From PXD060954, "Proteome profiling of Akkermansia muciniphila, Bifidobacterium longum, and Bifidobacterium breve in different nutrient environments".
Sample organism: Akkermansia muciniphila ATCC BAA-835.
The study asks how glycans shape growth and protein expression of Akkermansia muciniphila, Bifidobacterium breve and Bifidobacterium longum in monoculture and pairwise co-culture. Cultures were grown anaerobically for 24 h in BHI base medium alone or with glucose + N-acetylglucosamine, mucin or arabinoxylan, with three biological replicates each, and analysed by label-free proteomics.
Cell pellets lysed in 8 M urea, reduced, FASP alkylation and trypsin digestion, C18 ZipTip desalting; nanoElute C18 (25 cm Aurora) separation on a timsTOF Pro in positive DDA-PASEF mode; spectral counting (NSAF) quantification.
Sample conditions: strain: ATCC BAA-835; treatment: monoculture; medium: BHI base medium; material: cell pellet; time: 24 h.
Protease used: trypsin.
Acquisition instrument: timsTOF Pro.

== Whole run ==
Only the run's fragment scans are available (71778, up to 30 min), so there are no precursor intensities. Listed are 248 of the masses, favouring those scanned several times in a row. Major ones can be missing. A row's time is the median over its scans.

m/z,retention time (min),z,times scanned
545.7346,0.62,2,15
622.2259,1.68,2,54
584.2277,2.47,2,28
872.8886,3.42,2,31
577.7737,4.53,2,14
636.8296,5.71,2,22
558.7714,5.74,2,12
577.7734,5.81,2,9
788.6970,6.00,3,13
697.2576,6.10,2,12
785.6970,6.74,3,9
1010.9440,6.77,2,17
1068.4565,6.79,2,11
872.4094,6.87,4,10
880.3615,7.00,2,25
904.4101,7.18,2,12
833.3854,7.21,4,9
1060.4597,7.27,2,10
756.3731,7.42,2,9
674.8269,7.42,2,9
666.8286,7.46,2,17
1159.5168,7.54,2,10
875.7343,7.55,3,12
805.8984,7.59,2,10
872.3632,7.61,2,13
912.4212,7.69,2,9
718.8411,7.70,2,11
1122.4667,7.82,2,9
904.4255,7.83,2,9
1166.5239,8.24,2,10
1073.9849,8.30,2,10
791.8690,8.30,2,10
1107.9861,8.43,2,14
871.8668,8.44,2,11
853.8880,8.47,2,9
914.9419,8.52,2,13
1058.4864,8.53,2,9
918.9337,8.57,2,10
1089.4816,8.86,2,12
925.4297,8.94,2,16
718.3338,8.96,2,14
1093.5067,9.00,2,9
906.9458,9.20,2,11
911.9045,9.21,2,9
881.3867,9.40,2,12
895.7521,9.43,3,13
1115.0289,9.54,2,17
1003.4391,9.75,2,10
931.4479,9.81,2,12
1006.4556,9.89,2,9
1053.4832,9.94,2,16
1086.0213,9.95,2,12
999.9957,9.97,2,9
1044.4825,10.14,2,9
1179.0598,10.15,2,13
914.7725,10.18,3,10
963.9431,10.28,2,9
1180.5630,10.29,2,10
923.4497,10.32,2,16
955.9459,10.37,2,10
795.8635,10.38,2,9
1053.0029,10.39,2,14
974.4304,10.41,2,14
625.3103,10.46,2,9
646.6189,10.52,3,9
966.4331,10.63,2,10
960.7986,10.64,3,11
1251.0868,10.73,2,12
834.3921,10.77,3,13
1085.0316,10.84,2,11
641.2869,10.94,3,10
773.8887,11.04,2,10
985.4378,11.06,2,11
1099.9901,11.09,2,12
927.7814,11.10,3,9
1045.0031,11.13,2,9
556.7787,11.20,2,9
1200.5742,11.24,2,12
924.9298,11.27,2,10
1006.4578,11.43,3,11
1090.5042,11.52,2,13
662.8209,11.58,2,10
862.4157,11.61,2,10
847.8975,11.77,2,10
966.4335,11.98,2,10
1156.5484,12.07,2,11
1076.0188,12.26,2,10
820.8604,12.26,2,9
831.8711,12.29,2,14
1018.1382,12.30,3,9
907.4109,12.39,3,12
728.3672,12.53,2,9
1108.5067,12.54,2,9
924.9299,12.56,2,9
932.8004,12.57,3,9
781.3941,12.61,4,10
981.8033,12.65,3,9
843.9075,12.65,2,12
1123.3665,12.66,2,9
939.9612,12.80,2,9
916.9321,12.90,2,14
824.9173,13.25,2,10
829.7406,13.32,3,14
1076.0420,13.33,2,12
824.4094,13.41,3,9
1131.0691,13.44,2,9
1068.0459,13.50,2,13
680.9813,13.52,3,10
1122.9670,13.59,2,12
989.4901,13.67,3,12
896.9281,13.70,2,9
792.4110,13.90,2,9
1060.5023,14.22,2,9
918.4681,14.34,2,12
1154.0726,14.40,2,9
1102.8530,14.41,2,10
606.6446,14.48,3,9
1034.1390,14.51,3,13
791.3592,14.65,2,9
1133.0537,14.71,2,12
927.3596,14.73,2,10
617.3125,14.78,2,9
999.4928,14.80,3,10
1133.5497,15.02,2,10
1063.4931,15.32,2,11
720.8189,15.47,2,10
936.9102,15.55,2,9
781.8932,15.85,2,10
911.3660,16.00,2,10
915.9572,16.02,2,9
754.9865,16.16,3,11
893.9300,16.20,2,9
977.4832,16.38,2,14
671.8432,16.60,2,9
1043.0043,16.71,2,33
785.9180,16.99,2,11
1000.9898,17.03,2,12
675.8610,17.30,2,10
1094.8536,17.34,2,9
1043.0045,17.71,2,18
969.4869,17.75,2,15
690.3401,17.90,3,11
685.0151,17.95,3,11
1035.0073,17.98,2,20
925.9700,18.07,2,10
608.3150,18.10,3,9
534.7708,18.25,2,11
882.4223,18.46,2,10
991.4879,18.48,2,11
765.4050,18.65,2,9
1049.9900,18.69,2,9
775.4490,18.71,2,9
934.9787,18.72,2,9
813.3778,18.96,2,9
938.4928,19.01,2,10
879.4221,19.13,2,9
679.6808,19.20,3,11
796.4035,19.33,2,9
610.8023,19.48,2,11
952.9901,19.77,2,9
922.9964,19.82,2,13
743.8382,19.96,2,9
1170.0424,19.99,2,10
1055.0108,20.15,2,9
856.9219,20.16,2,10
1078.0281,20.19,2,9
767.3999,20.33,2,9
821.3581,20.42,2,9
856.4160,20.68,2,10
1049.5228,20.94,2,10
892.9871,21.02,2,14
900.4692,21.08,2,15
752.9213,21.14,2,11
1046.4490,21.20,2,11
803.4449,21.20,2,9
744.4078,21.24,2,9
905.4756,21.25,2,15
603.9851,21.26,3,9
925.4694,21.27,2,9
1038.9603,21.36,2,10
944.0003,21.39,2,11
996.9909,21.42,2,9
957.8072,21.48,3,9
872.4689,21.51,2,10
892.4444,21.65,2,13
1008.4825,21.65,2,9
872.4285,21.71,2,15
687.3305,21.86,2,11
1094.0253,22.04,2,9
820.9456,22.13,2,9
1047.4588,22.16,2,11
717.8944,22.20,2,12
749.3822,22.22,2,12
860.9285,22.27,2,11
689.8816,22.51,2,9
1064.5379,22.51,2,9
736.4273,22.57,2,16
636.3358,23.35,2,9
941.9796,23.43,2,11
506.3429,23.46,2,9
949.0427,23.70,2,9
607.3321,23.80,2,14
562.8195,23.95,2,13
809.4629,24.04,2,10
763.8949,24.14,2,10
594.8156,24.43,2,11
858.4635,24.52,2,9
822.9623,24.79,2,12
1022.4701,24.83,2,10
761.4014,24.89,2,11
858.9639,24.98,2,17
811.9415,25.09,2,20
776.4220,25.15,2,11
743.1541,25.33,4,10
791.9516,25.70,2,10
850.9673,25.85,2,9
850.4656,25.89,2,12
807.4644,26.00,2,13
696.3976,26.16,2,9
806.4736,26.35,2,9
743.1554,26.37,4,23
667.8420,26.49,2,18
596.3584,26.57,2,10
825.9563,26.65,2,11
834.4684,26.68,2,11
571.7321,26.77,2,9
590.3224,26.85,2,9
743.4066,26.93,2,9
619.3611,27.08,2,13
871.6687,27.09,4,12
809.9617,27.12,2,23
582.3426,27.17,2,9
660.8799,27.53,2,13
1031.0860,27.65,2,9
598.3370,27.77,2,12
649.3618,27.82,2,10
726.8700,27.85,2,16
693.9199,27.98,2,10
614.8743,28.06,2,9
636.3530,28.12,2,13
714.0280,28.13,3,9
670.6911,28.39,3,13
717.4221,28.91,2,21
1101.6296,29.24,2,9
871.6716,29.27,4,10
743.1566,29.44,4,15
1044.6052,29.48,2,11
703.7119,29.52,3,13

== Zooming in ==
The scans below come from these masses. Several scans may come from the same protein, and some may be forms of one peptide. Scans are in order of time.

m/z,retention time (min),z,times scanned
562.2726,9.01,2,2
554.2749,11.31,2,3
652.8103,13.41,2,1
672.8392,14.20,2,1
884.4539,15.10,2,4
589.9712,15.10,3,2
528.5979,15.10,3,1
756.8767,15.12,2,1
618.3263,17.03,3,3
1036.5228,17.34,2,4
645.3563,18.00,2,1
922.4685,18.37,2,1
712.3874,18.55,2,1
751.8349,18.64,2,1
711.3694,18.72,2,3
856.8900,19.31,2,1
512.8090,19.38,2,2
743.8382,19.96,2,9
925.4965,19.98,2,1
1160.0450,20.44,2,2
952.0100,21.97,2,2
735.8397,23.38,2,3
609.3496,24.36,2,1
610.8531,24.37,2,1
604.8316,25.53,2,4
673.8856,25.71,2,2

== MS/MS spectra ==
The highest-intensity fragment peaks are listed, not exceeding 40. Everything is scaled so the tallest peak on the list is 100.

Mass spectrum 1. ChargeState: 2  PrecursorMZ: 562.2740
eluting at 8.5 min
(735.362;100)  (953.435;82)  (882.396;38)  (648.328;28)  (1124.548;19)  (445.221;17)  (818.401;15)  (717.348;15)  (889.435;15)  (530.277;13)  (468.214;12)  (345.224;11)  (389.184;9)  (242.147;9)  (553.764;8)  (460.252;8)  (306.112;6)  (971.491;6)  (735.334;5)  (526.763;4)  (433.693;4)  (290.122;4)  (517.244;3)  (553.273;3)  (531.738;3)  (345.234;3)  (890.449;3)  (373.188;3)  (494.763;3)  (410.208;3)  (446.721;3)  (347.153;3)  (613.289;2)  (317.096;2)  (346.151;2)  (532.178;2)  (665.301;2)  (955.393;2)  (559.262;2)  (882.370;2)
Peak labels: {"242.147": "b3", "306.112": "int. AM(+15.99)S", "345.224": "y3", "389.184": "b4", "460.252": "y4", "468.214": "y9-H2O^2", "530.277": "precursor-CH4SO^2", "553.273": "precursor-H2O^2", "553.764": "precursor-NH3^2", "648.328": "y6", "717.348": "y7-H2O", "735.362": "y7", "818.401": "y8-CH4SO", "882.396": "y8", "889.435": "y9-CH4SO", "953.435": "y9"}
Peptide candidates: {"AVAM(+15.99)SSTDGLR": "99%"}

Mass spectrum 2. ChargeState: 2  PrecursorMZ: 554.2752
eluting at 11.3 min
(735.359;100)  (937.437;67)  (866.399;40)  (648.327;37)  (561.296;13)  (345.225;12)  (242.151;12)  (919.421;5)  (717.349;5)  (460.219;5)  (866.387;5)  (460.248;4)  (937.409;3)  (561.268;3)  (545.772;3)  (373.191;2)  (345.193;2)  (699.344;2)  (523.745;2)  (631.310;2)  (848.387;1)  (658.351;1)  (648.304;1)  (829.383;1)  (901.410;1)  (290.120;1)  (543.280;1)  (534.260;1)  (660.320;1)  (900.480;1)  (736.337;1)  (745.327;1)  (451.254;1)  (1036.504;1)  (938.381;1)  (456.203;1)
Compared with scan 1, the neutral mass is about 16.00 Da lighter. The peaks in common include that scan's b3, y3, y4, y6 and y7. Moved by the same mass: that scan's b4 to 373.191, y8 to 866.399, y9 to 937.437.
Peak labels: {"242.151": "b3", "345.193": "a4", "345.225": "y3", "373.191": "b4", "460.219": "b5", "460.248": "y4", "543.280": "y5-H2O", "561.296": "y5", "648.304": "b7", "648.327": "y6", "717.349": "y7-H2O", "735.359": "y7", "848.387": "y8-H2O", "866.399": "y8", "919.421": "y9-H2O", "937.437": "y9", "1036.504": "y10"}
Peptide candidates: {"AVAMSSTDGLR": "99%"}

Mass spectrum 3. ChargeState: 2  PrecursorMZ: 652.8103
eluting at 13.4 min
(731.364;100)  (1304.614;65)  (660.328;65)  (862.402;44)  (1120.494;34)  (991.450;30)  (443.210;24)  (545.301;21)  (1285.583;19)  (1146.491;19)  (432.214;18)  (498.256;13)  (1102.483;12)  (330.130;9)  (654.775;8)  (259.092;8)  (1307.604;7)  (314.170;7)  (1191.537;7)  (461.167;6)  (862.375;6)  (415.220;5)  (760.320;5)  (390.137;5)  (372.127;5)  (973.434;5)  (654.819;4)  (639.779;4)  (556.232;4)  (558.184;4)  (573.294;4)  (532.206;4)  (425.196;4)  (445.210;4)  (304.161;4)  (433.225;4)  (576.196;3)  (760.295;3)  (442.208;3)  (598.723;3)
Peak labels: {"259.092": "int. EE", "304.161": "y2", "314.170": "b3", "330.130": "int. AEE", "415.220": "a4", "425.196": "b4-H2O", "432.214": "y3", "443.210": "b4", "461.167": "int. AEEM", "545.301": "y4", "660.328": "y5", "731.364": "y6", "760.320": "b7", "862.402": "y7", "973.434": "y8-H2O", "991.450": "y8", "1102.483": "y9-H2O", "1120.494": "y9", "1191.537": "y10", "1304.614": "precursor"}
Peptide candidates: {"LAEEMADLQER": "99%"}

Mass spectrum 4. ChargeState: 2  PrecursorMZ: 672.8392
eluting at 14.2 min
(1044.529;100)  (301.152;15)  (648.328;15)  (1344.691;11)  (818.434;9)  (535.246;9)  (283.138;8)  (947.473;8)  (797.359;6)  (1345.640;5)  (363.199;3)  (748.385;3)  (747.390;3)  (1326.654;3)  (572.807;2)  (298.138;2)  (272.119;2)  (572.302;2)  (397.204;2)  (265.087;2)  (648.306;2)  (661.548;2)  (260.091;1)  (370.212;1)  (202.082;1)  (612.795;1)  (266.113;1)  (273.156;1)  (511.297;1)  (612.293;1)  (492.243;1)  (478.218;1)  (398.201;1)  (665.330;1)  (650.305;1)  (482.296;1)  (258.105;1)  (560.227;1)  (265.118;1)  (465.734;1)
Peak labels: {"202.082": "b2", "273.156": "a3", "283.138": "b3-H2O", "298.138": "int. PEA", "301.152": "b3", "363.199": "y3", "397.204": "int. VPEA", "398.201": "b4", "465.734": "y9-NH3^2", "478.218": "y4", "535.246": "y5", "572.302": "y11^2", "572.807": "y11^2 iso1", "648.328": "y6", "747.390": "y7", "818.434": "y8", "947.473": "y9", "1044.529": "y10"}
Peptide candidates: {"NSVPEAVLGDSTR": "99%"}

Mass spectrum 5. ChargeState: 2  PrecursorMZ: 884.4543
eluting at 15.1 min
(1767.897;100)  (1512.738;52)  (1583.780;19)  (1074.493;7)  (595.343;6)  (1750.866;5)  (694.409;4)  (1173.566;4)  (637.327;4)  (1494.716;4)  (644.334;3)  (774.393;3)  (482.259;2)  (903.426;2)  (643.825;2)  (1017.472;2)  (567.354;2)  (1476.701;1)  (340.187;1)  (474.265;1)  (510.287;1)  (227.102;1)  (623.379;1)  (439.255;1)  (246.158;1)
Peak labels: {"227.102": "int. PE", "246.158": "y2", "340.187": "int. PEI", "439.255": "int. PEIV", "474.265": "y4", "482.259": "b5", "595.343": "b6", "637.327": "y5", "643.825": "y11^2", "694.409": "b7", "774.393": "y6", "903.426": "y7", "1017.472": "y8", "1074.493": "y9", "1173.566": "y10", "1494.716": "y13-H2O", "1512.738": "y13", "1583.780": "y14", "1767.897": "precursor"}
Peptide candidates: {"ALAPEIVGNEHYEVAR": "99%"}

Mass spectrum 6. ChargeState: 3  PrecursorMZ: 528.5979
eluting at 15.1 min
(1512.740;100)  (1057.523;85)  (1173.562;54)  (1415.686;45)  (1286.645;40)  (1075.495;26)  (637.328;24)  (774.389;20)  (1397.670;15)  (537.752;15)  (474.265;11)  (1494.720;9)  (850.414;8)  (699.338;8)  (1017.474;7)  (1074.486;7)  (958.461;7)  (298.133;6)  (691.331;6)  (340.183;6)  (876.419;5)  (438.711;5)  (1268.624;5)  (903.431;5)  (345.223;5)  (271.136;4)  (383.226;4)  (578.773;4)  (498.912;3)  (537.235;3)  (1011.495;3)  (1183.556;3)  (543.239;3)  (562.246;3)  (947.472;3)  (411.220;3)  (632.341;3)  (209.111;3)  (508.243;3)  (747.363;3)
Against scan 5, this peptide measures about 184.12 Da lighter. The peaks in common include that scan's y4, y5, y6, y7, y8, y9, y10 and y13. Moved by the same mass: that scan's b6 to 411.220 (b4 here).
Peak labels: {"340.183": "int. PEI", "345.223": "y3", "383.226": "a4", "411.220": "b4", "474.265": "y4", "537.752": "y9^2", "578.773": "y10-NH3^2", "637.328": "y5", "699.338": "y12-H2O^2", "774.389": "y6", "903.431": "y7", "1017.474": "y8", "1074.486": "y9", "1173.562": "y10", "1268.624": "y11-H2O", "1286.645": "y11", "1397.670": "y12-H2O", "1415.686": "y12", "1494.720": "y13-H2O", "1512.740": "y13"}
Peptide candidates: {"APEIVGNEHYEVAR": "99%"}

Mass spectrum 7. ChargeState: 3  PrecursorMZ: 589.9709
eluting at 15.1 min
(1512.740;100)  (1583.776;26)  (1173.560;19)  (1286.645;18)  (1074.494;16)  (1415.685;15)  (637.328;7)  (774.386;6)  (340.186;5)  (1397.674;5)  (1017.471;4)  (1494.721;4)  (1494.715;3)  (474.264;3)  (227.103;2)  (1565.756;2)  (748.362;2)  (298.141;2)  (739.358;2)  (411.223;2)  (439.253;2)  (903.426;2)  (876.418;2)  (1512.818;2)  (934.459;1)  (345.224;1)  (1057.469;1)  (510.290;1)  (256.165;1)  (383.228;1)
Same neutral mass as scan 5, at another charge and at about the same time. Shared peaks include that scan's y5, y6, y7, y8, y9, y10, y13 and y14.
Peak labels: {"227.103": "int. PE", "256.165": "b3", "298.141": "int. APE", "340.186": "int. PEI", "345.224": "y3", "411.223": "int. LAPE", "439.253": "int. PEIV", "474.264": "y4", "637.328": "y5", "748.362": "y13-NH3^2", "774.386": "y6", "903.426": "y7", "1017.471": "y8", "1057.469": "y9-NH3", "1074.494": "y9", "1173.560": "y10", "1286.645": "y11", "1397.674": "y12-H2O", "1415.685": "y12", "1494.721": "y13-H2O", "1512.740": "y13", "1565.756": "y14-H2O", "1583.776": "y14"}
Peptide candidates: {"ALAPEIVGNEHYEVAR": "99%"}

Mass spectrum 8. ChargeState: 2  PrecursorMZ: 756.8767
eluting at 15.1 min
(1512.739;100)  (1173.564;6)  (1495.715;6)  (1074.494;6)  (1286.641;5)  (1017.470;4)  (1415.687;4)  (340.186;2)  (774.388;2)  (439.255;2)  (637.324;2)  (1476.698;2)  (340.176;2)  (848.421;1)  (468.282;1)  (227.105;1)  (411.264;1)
Compared with scan 6, this peptide measures about 71.03 Da lighter. Shared peaks include that scan's y5, y6, y8, y9, y10, y11 and y12. Moved by the same mass: that scan's b4 to 340.186 (b3 here).
Peak labels: {"227.105": "b2", "340.186": "b3", "439.255": "b4", "637.324": "y5", "774.388": "y6", "1017.470": "y8", "1074.494": "y9", "1173.564": "y10", "1286.641": "y11", "1415.687": "y12", "1512.739": "precursor"}
Peptide candidates: {"PEIVGNEHYEVAR": "99%"}

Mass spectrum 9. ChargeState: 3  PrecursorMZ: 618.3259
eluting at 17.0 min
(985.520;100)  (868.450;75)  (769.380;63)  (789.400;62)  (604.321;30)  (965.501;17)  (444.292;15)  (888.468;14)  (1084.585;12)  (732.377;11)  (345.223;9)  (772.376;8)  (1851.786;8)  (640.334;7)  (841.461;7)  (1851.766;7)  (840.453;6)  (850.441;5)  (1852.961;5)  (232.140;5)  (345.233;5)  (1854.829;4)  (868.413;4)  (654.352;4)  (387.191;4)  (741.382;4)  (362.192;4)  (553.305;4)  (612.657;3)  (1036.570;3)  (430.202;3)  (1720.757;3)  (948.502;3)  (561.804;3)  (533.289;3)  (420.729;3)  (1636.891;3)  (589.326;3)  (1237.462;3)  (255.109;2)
Peak labels: {"232.140": "y2", "345.223": "y3", "430.202": "b4", "444.292": "y4", "604.321": "y5", "640.334": "b6", "732.377": "y6", "741.382": "a7", "769.380": "b7", "772.376": "y7-NH3", "789.400": "y7", "840.453": "a8", "850.441": "b8-H2O", "868.450": "b8", "888.468": "y8", "965.501": "b9", "985.520": "y9", "1084.585": "y10", "1636.891": "y15", "1852.961": "precursor"}
Peptide candidates: {"DTGRPIEVPVGQC(+57.02)VLGR": "99%"}

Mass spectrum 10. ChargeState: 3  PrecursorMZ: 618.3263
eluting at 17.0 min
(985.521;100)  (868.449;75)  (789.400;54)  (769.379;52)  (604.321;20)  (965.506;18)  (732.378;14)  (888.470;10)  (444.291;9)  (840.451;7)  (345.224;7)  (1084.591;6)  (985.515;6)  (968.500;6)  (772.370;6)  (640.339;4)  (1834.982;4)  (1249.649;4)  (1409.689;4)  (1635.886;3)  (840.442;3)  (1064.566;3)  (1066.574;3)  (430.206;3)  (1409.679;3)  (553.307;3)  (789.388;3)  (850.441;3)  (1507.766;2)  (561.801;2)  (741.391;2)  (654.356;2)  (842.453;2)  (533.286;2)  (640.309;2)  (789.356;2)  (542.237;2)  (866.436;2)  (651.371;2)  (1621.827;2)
The same precursor as scan 9 and at about the same time. The peaks in common include scan 9's y3, y4, y5, y6, y7, y8, y9 and y10.
Peak labels: {"345.224": "y3", "430.206": "b4", "444.291": "y4", "542.237": "int. PVGQC(+57.02)", "604.321": "y5", "640.339": "b6", "732.378": "y6", "741.391": "a7", "769.379": "b7", "772.370": "y7-NH3", "789.400": "y7", "840.451": "a8", "850.441": "b8-H2O", "868.449": "b8", "888.470": "y8", "965.506": "b9", "968.500": "y9-NH3", "985.521": "y9", "1064.566": "b10", "1084.591": "y10", "1249.649": "b12", "1409.689": "b13", "1621.827": "b15"}
Peptide candidates: {"DTGRPIEVPVGQC(+57.02)VLGR": "99%"}

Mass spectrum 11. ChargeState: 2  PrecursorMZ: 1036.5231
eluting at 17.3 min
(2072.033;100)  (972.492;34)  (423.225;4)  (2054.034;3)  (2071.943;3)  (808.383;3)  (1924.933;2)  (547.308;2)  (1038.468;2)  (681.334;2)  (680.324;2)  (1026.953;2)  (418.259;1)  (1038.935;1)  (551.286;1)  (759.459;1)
Peak labels: {"423.225": "int. PPLD", "547.308": "y5", "551.286": "b6", "680.324": "b7", "759.459": "y7", "808.383": "b8", "972.492": "y18^2", "2072.033": "precursor"}
Peptide candidates: {"GAPPLDEQSTSTEVLETGIK": "90%"}

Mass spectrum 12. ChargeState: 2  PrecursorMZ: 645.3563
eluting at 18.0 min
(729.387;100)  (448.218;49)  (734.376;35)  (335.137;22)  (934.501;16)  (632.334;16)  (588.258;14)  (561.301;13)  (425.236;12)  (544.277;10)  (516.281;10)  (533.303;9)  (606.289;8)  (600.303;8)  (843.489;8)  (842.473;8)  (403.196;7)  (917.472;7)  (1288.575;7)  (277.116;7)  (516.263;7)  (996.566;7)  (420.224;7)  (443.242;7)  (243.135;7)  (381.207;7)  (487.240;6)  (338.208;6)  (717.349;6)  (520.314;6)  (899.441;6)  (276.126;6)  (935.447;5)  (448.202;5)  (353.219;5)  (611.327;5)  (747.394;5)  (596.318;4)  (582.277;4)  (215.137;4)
Peak labels: {"215.137": "a2", "243.135": "b2", "277.116": "y2-NH3", "338.208": "b3-H2O", "425.236": "b4-H2O", "443.242": "b4", "606.289": "y5", "717.349": "y6-NH3", "734.376": "y6", "917.472": "y8-NH3", "934.501": "y8", "996.566": "b9"}
Peptide candidates: {"EILSIKPSQQF": "99%"}

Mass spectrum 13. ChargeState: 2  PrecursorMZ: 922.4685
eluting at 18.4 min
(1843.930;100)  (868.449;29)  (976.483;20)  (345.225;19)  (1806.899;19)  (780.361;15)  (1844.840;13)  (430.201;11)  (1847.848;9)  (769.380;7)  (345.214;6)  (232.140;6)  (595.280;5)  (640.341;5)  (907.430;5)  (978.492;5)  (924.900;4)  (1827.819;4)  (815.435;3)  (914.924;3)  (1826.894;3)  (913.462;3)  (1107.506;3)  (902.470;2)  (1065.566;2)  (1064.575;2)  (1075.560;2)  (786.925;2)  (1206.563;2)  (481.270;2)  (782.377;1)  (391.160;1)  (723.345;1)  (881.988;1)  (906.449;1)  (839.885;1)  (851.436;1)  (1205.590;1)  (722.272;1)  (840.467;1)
Against scan 9, the neutral mass is about 9.03 Da lighter. Recurring here: that scan's b4, b6, b7, b8, y2 and y3. Shifted by that mass: scan 9's y5 to 595.280, y6 to 723.345, y7 to 780.361, y9 to 976.483, y10 to 1075.560.
Peak labels: {"232.140": "y2", "345.225": "y3", "430.201": "b4", "595.280": "y5", "640.341": "b6", "723.345": "y6", "769.380": "b7", "780.361": "y7", "851.436": "b8-NH3", "868.449": "b8", "913.462": "precursor-H2O^2", "976.483": "y9", "1064.575": "b10", "1075.560": "y10", "1843.930": "precursor"}
Peptide candidates: {"DTGRPIEVPVGQC(+47.98)VLGR": "85%", "other": "15%"}

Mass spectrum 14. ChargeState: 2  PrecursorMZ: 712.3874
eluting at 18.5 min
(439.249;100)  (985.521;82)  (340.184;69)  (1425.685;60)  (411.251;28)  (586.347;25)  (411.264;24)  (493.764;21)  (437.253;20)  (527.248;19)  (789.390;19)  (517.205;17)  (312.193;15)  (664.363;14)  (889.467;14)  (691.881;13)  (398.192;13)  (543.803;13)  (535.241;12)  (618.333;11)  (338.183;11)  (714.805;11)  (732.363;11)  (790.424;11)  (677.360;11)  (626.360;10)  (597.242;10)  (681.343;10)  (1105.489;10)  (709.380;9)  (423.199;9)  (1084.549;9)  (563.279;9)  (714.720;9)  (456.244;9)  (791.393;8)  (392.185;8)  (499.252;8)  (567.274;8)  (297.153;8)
Peak labels: {"312.193": "a3", "340.184": "b3", "439.249": "b4", "789.390": "y7", "985.521": "y9"}
Peptide candidates: {"PIEVPVGQC(+57.02)VLGR": "40%", "other": "60%"}

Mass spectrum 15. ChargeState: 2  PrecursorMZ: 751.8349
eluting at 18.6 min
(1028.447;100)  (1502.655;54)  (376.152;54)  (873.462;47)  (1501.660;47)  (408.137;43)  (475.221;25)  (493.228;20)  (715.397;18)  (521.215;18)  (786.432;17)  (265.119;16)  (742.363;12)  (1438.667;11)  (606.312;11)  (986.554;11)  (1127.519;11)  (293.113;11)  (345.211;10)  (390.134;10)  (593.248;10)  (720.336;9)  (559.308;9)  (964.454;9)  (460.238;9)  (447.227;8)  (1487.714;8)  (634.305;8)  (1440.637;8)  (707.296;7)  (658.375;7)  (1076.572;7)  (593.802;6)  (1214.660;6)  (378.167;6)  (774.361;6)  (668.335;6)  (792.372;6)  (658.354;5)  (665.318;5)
Peak labels: {"376.152": "b3", "447.227": "a4", "475.221": "b4", "964.454": "y8-CH4SO", "1028.447": "y8", "1127.519": "y9"}
Peptide candidates: {"LDM(+15.99)VPEDAFFM(+15.99)R": "60%", "other": "40%"}

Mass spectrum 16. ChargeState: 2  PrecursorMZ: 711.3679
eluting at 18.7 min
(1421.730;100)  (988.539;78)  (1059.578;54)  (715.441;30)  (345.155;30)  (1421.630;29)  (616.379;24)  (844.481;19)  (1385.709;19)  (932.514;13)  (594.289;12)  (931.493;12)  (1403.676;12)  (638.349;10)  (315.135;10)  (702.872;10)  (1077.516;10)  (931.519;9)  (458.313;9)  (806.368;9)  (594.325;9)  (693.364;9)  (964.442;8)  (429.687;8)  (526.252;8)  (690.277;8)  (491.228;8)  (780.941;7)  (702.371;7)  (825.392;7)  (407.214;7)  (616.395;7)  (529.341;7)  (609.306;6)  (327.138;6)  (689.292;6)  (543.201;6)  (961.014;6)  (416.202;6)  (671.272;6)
Peak labels: {"345.155": "b3-H2O", "458.313": "y4", "491.228": "b5", "529.341": "y5", "594.325": "y12^2", "616.379": "y6", "689.292": "b7-H2O", "690.277": "b7-NH3", "702.371": "precursor-H2O^2", "702.872": "precursor-NH3^2", "715.441": "y7", "806.368": "b8", "844.481": "y8", "931.519": "y9", "964.442": "b10", "988.539": "y10", "1059.578": "y11", "1077.516": "b11", "1421.730": "precursor"}
Peptide candidates: {"FSQAGSEVSALLGR": "99%"}

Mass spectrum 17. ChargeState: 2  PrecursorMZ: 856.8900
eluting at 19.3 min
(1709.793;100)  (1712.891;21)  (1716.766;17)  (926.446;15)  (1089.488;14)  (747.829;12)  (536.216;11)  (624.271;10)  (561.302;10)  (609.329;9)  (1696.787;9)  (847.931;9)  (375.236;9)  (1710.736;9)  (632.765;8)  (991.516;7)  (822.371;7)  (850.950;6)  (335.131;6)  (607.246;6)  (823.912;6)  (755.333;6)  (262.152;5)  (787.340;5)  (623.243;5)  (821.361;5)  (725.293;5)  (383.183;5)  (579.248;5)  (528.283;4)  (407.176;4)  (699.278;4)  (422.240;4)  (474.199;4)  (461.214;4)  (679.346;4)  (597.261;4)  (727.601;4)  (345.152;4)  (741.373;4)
Peak labels: {"262.152": "y2", "335.131": "int. YGN", "375.236": "y3", "536.216": "b5-NH3", "607.246": "b6-NH3", "609.329": "y5", "624.271": "b6", "747.829": "y13^2", "787.340": "b7", "821.361": "y14^2", "926.446": "y8", "1089.488": "y9"}
Peptide candidates: {"AFYGNAYADMYAISR": "99%"}

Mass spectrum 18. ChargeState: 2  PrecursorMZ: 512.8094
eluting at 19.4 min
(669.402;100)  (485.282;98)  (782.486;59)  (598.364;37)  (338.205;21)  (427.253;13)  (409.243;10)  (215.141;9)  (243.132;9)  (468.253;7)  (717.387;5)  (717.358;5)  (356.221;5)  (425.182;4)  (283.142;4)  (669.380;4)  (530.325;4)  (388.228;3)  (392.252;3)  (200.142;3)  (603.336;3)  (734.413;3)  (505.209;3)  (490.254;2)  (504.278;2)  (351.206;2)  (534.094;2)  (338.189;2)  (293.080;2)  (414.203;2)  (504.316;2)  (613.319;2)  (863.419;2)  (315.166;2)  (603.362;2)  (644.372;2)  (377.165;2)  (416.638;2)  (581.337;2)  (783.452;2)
Peak labels: {"215.141": "a2", "243.132": "b2", "338.205": "b3-H2O", "388.228": "y3", "409.243": "b4-H2O", "427.253": "b4", "468.253": "y4-NH3", "485.282": "y4", "581.337": "y5-NH3", "598.364": "y5", "669.402": "y6", "734.413": "b7-NH3", "782.486": "y7"}
Peptide candidates: {"ELLALPNVR": "99%"}

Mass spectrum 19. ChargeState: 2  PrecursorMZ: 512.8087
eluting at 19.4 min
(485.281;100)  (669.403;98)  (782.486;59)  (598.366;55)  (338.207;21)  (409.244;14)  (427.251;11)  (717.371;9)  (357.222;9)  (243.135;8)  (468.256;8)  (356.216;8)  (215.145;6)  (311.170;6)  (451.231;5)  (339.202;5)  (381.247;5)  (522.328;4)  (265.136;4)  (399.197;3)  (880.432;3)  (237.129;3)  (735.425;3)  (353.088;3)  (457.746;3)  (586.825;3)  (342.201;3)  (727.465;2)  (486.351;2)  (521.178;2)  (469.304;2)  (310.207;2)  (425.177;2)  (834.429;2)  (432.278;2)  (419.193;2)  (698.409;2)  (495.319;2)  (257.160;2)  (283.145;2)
The same precursor as scan 18 and at about the same time. The peaks in common include scan 18's b2, b4, y4, y5, y6 and y7.
Peak labels: {"243.135": "b2", "257.160": "y2-NH3", "311.170": "int. PNV", "338.207": "b3-H2O", "356.216": "b3", "409.244": "b4-H2O", "427.251": "b4", "468.256": "y4-NH3", "485.281": "y4", "522.328": "b5-H2O", "598.366": "y5", "669.403": "y6", "782.486": "y7"}
Peptide candidates: {"ELLALPNVR": "99%"}

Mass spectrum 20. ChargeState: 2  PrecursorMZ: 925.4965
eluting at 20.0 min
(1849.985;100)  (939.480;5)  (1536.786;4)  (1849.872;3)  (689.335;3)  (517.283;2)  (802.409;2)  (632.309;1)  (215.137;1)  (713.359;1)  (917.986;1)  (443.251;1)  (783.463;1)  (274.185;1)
Peak labels: {"215.137": "b2", "274.185": "y2", "517.283": "y4", "632.309": "y5", "689.335": "y6", "783.463": "b7", "802.409": "y7", "939.480": "y8", "1536.786": "y13", "1849.985": "precursor"}
Peptide candidates: {"TLVLEVQQHIGDGWVR": "99%"}

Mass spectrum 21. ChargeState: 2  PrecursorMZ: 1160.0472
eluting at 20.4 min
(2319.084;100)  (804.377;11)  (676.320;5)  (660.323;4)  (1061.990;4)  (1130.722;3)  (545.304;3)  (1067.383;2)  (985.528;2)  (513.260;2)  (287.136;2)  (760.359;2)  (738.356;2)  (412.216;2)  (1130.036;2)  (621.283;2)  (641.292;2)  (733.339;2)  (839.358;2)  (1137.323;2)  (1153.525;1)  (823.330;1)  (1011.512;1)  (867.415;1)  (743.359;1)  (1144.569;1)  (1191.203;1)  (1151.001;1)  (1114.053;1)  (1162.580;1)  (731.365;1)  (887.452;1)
Peak labels: {"513.260": "b6", "660.323": "y5", "676.320": "b7", "731.365": "y6", "804.377": "b8"}
Peptide candidates: {"TPSAVGYQPNLAEEMADLQER": "90%"}

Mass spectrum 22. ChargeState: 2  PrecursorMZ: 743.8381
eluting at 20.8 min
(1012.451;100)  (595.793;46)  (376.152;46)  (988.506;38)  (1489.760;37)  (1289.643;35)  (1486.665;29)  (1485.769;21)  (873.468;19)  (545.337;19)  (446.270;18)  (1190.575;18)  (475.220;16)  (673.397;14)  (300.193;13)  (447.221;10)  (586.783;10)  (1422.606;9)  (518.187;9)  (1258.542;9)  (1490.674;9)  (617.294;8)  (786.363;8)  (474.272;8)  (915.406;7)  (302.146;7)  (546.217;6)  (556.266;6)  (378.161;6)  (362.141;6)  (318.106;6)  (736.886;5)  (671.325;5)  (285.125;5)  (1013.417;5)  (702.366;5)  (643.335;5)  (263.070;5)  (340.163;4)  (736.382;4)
Peak labels: {"376.152": "b3", "447.221": "a4", "475.220": "b4", "556.266": "y9^2", "671.325": "y5", "786.363": "y6", "915.406": "y7", "1012.451": "y8", "1258.542": "y10", "1486.665": "precursor"}
Peptide candidates: {"LDM(+15.99)VPEDAFFMR": "99%"}

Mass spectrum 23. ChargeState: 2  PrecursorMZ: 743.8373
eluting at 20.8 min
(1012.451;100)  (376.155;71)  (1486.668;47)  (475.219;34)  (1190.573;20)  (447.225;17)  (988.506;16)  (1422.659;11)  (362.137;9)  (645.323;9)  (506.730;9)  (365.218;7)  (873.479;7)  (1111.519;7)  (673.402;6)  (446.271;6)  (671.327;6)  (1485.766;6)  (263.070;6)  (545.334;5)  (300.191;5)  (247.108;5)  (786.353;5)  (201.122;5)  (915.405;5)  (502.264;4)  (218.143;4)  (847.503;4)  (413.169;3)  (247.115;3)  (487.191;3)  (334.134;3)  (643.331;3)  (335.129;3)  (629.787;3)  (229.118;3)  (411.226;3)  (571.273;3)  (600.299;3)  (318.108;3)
Same precursor as scan 22 and at about the same time. Recurring here: scan 22's b3, b4, y5, y6, y7 and y8.
Peak labels: {"201.122": "a2", "229.118": "b2", "263.070": "int. DM(+15.99)", "362.137": "int. DM(+15.99)V", "376.155": "b3", "411.226": "b4-CH4SO", "413.169": "int. PEDA", "447.225": "a4", "475.219": "b4", "506.730": "y8^2", "600.299": "y4", "629.787": "y10^2", "671.327": "y5", "786.353": "y6", "915.405": "y7", "1012.451": "y8", "1111.519": "y9", "1486.668": "precursor"}
Peptide candidates: {"LDM(+15.99)VPEDAFFMR": "99%"}

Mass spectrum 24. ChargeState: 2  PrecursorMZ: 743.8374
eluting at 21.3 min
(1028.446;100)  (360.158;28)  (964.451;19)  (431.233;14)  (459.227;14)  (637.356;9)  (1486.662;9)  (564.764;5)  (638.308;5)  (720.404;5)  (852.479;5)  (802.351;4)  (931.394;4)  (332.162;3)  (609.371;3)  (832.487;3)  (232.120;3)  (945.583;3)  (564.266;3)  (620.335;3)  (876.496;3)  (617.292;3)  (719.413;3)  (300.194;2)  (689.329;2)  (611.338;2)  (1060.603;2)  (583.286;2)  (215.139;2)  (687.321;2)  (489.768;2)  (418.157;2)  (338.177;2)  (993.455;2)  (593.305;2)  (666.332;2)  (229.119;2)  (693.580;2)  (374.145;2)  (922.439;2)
Peak labels: {"229.119": "b2", "332.162": "a3", "360.158": "b3", "431.233": "a4", "459.227": "b4", "564.266": "y9^2", "687.321": "y5", "802.351": "y6", "931.394": "y7", "964.451": "y8-CH4SO", "1028.446": "y8", "1486.662": "precursor"}
Peptide candidates: {"LDMVPEDAFFM(+15.99)R": "99%"}

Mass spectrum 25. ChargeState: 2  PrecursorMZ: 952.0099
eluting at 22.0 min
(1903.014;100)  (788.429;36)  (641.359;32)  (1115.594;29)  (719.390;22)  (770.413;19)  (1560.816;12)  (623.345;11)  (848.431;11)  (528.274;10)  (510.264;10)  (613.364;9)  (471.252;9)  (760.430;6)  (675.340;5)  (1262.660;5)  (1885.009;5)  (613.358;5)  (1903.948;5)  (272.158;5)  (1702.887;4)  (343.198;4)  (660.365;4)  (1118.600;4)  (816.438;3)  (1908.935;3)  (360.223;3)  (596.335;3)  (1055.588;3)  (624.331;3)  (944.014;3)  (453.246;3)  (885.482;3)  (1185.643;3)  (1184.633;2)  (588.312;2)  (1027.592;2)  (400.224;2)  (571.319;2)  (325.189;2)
Peak labels: {"272.158": "b3", "325.189": "b4-H2O", "343.198": "b4", "453.246": "b5-H2O", "471.252": "b5", "510.264": "b6-H2O", "528.274": "b6", "613.364": "a7", "623.345": "b7-H2O", "624.331": "b7-NH3", "641.359": "b7", "719.390": "y7", "760.430": "a8", "770.413": "b8-H2O", "788.429": "b8", "816.438": "y16^2", "848.431": "y8", "885.482": "b9", "1027.592": "a11", "1055.588": "b11", "1115.594": "y11", "1184.633": "b12", "1185.643": "b12 iso1", "1262.660": "y12", "1560.816": "y15", "1702.887": "y17", "1903.014": "precursor"}
Peptide candidates: {"SLAAQGLFPAVEPLSSTSK": "99%"}

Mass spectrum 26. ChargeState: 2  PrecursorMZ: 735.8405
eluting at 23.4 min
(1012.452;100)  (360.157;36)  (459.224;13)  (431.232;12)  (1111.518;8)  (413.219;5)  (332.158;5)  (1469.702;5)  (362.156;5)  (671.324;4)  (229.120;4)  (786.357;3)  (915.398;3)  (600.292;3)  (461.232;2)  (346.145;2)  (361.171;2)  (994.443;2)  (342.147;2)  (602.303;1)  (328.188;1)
Compared with scan 23, the neutral mass is about 15.99 Da lighter. Shared peaks include that scan's b2, y4, y5, y6, y7, y8 and y9. Shifted by that mass: that scan's b3 to 360.157, b4 to 459.224.
Peak labels: {"229.120": "b2", "332.158": "a3", "342.147": "b3-H2O", "360.157": "b3", "431.232": "a4", "459.224": "b4", "600.292": "y4", "671.324": "y5", "786.357": "y6", "915.398": "y7", "994.443": "y8-H2O", "1012.452": "y8", "1111.518": "y9"}
Peptide candidates: {"LDMVPEDAFFMR": "99%"}

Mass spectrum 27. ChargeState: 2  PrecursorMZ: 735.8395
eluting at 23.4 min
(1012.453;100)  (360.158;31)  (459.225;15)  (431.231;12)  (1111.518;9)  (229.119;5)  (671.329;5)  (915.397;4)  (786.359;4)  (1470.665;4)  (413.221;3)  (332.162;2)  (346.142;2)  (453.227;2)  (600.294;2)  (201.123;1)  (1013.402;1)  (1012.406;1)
The same precursor as scan 26 and at about the same time. Shared peaks include scan 26's b3, b4, y4, y5, y6, y7, y8 and y9.
Peak labels: {"201.123": "a2", "229.119": "b2", "332.162": "a3", "346.142": "int. DMV", "360.158": "b3", "431.231": "a4", "453.227": "y3", "459.225": "b4", "600.294": "y4", "671.329": "y5", "786.359": "y6", "915.397": "y7", "1012.453": "y8", "1111.518": "y9", "1470.665": "precursor"}
Peptide candidates: {"LDMVPEDAFFMR": "99%"}

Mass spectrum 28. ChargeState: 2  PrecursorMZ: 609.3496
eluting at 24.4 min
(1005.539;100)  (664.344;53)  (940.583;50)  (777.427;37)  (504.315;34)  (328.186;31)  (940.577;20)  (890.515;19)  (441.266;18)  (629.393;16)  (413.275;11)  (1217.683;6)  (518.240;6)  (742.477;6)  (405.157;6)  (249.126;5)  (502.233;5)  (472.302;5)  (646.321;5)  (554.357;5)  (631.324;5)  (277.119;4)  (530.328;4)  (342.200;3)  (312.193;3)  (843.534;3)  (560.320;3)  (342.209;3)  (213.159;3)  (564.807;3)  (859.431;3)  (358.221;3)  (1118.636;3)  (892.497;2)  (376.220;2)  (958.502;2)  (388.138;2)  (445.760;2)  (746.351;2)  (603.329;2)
Peak labels: {"213.159": "b2", "328.186": "b3", "342.200": "int. IDL", "405.157": "int. C(+57.02)PF", "413.275": "a4", "441.266": "b4", "445.760": "y7^2", "502.233": "int. DLIC(+57.02)", "504.315": "y4", "518.240": "int. IC(+57.02)PF", "554.357": "b5", "664.344": "y5", "777.427": "y6", "890.515": "y7", "958.502": "b8", "1005.539": "y8", "1118.636": "y9", "1217.683": "precursor"}
Peptide candidates: {"VIDLIC(+57.02)PFLK": "99%"}
Likely co-fragmented peptide: FEPTLVELLR, 2+, precursor 608.85. Ions: b2 277.119, y4 530.328, y5 629.393, y6 742.477, y8 940.577

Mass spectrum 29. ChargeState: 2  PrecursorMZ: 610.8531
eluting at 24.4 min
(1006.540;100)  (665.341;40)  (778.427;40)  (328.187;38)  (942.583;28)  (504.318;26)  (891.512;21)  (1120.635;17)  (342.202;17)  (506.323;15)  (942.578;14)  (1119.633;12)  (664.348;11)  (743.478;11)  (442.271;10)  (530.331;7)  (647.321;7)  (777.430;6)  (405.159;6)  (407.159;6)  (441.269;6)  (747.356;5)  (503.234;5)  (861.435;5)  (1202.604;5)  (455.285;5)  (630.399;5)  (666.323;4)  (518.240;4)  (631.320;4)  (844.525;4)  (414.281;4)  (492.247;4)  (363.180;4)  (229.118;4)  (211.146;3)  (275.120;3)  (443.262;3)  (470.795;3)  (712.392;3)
Peak labels: {"328.187": "b3", "441.269": "b4", "504.318": "y4", "647.321": "y5-NH3", "664.348": "y5", "777.430": "y6", "778.427": "y6 iso1"}
Peptide candidates: {"VIDLIC(+57.02)PFLK picked at isotope +3": "75%", "other": "25%"}

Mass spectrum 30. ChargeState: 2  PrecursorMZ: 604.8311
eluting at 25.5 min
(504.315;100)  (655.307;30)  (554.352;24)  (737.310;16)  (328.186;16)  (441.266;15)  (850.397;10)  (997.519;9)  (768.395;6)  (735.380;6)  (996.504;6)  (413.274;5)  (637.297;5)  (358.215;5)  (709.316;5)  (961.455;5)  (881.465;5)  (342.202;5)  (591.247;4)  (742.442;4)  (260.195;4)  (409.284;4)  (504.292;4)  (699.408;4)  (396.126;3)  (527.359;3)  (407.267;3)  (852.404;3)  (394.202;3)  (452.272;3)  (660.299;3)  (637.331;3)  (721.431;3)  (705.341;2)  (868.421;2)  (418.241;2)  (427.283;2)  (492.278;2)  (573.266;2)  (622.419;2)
Compared with scan 28, the neutral mass is about 9.04 Da lighter. The peaks in common include scan 28's b3, b4, b5 and y4. Shifted by that mass: scan 28's y5 to 655.307, y6 to 768.395, y7 to 881.465, y8 to 996.504.
Peak labels: {"260.195": "y2", "328.186": "b3", "342.202": "int. IDL", "407.267": "y3", "413.274": "a4", "441.266": "b4", "504.315": "y4", "554.352": "b5", "655.307": "y5", "705.341": "b6", "768.395": "y6", "881.465": "y7", "996.504": "y8"}
Peptide candidates: {"VIDLIC(+47.98)PFLK": "90%"}

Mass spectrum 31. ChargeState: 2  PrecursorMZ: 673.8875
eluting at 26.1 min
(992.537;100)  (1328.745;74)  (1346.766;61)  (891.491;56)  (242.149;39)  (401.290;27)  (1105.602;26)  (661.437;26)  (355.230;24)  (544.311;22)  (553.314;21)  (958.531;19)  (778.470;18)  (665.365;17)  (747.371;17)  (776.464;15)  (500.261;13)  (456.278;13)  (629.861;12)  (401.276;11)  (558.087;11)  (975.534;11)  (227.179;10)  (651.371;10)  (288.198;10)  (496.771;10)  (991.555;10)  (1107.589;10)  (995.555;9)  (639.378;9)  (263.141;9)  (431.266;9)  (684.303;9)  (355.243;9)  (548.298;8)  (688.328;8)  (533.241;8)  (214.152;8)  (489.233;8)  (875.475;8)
Peak labels: no assignments
Peptide candidates: unidentified
Seems to contain ions of: AGLLTNDFLLLR, 2+, precursor 673.39. Ions: b3 242.149, y3 401.290, b5 456.278, y5 661.437, y6 776.464, y8 991.555

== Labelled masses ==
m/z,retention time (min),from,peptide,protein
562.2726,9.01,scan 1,AVAM(+15.99)SSTDGLR,atpD
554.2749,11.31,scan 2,AVAMSSTDGLR,atpD
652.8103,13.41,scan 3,LAEEMADLQER,atpD
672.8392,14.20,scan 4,NSVPEAVLGDSTR,"Alpha-1,2-fucosyltransferase (B2UPL8)"
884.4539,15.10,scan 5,ALAPEIVGNEHYEVAR,atpD
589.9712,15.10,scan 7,ALAPEIVGNEHYEVAR,atpD
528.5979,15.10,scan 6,APEIVGNEHYEVAR,atpD
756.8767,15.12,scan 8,PEIVGNEHYEVAR,atpD
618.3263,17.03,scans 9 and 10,DTGRPIEVPVGQC(+57.02)VLGR,atpD
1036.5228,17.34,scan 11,GAPPLDEQSTSTEVLETGIK,atpD
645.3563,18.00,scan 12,EILSIKPSQQF,"Alpha-1,2-fucosyltransferase (B2UPL8)"
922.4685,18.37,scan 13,DTGRPIEVPVGQC(+47.98)VLGR,atpD
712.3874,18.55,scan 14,PIEVPVGQC(+57.02)VLGR (only a guess),"atpD, if the peptide is right"
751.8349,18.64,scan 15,LDM(+15.99)VPEDAFFM(+15.99)R (uncertain),"atpD, if the peptide is right"
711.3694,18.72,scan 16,FSQAGSEVSALLGR,atpD
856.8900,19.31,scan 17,AFYGNAYADMYAISR,"Alpha-1,2-fucosyltransferase (B2UPL8)"
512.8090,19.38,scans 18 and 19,ELLALPNVR,"Alpha-1,2-fucosyltransferase (B2UPL8)"
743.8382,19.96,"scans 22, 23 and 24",LDM(+15.99)VPEDAFFMR,atpD
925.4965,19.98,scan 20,TLVLEVQQHIGDGWVR,atpD
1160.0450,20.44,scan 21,TPSAVGYQPNLAEEMADLQER,atpD
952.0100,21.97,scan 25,SLAAQGLFPAVEPLSSTSK,atpD
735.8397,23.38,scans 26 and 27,LDMVPEDAFFMR,atpD
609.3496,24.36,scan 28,VIDLIC(+57.02)PFLK,atpD
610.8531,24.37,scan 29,VIDLIC(+57.02)PFLK picked at isotope +3 (uncertain),"atpD, if the peptide is right"
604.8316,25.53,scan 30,VIDLIC(+47.98)PFLK,atpD
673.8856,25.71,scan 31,no label,-

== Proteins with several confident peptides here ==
- Scans 1, 2, 3, 5, 6, 7, 8, 9, 10, 11, 13, 16, 20, 21, 22, 23, 24, 25, 26, 27, 28 and 30: 13 peptides of ATP synthase subunit beta (atpD, B2UNX4). These scans cover residues 45-71, 78-94, 120-149, 263-297, 340-374 and 451-462 of its 473 residues. Scans 14, 15 and 29 may belong here too.
- Scans 4, 12, 17, 18 and 19: 4 peptides of Alpha-1,2-fucosyltransferase (Amuc_2087, B2UPL8). These scans cover residues 172-182, 195-203, 205-219 and 255-267 of its 276 residues.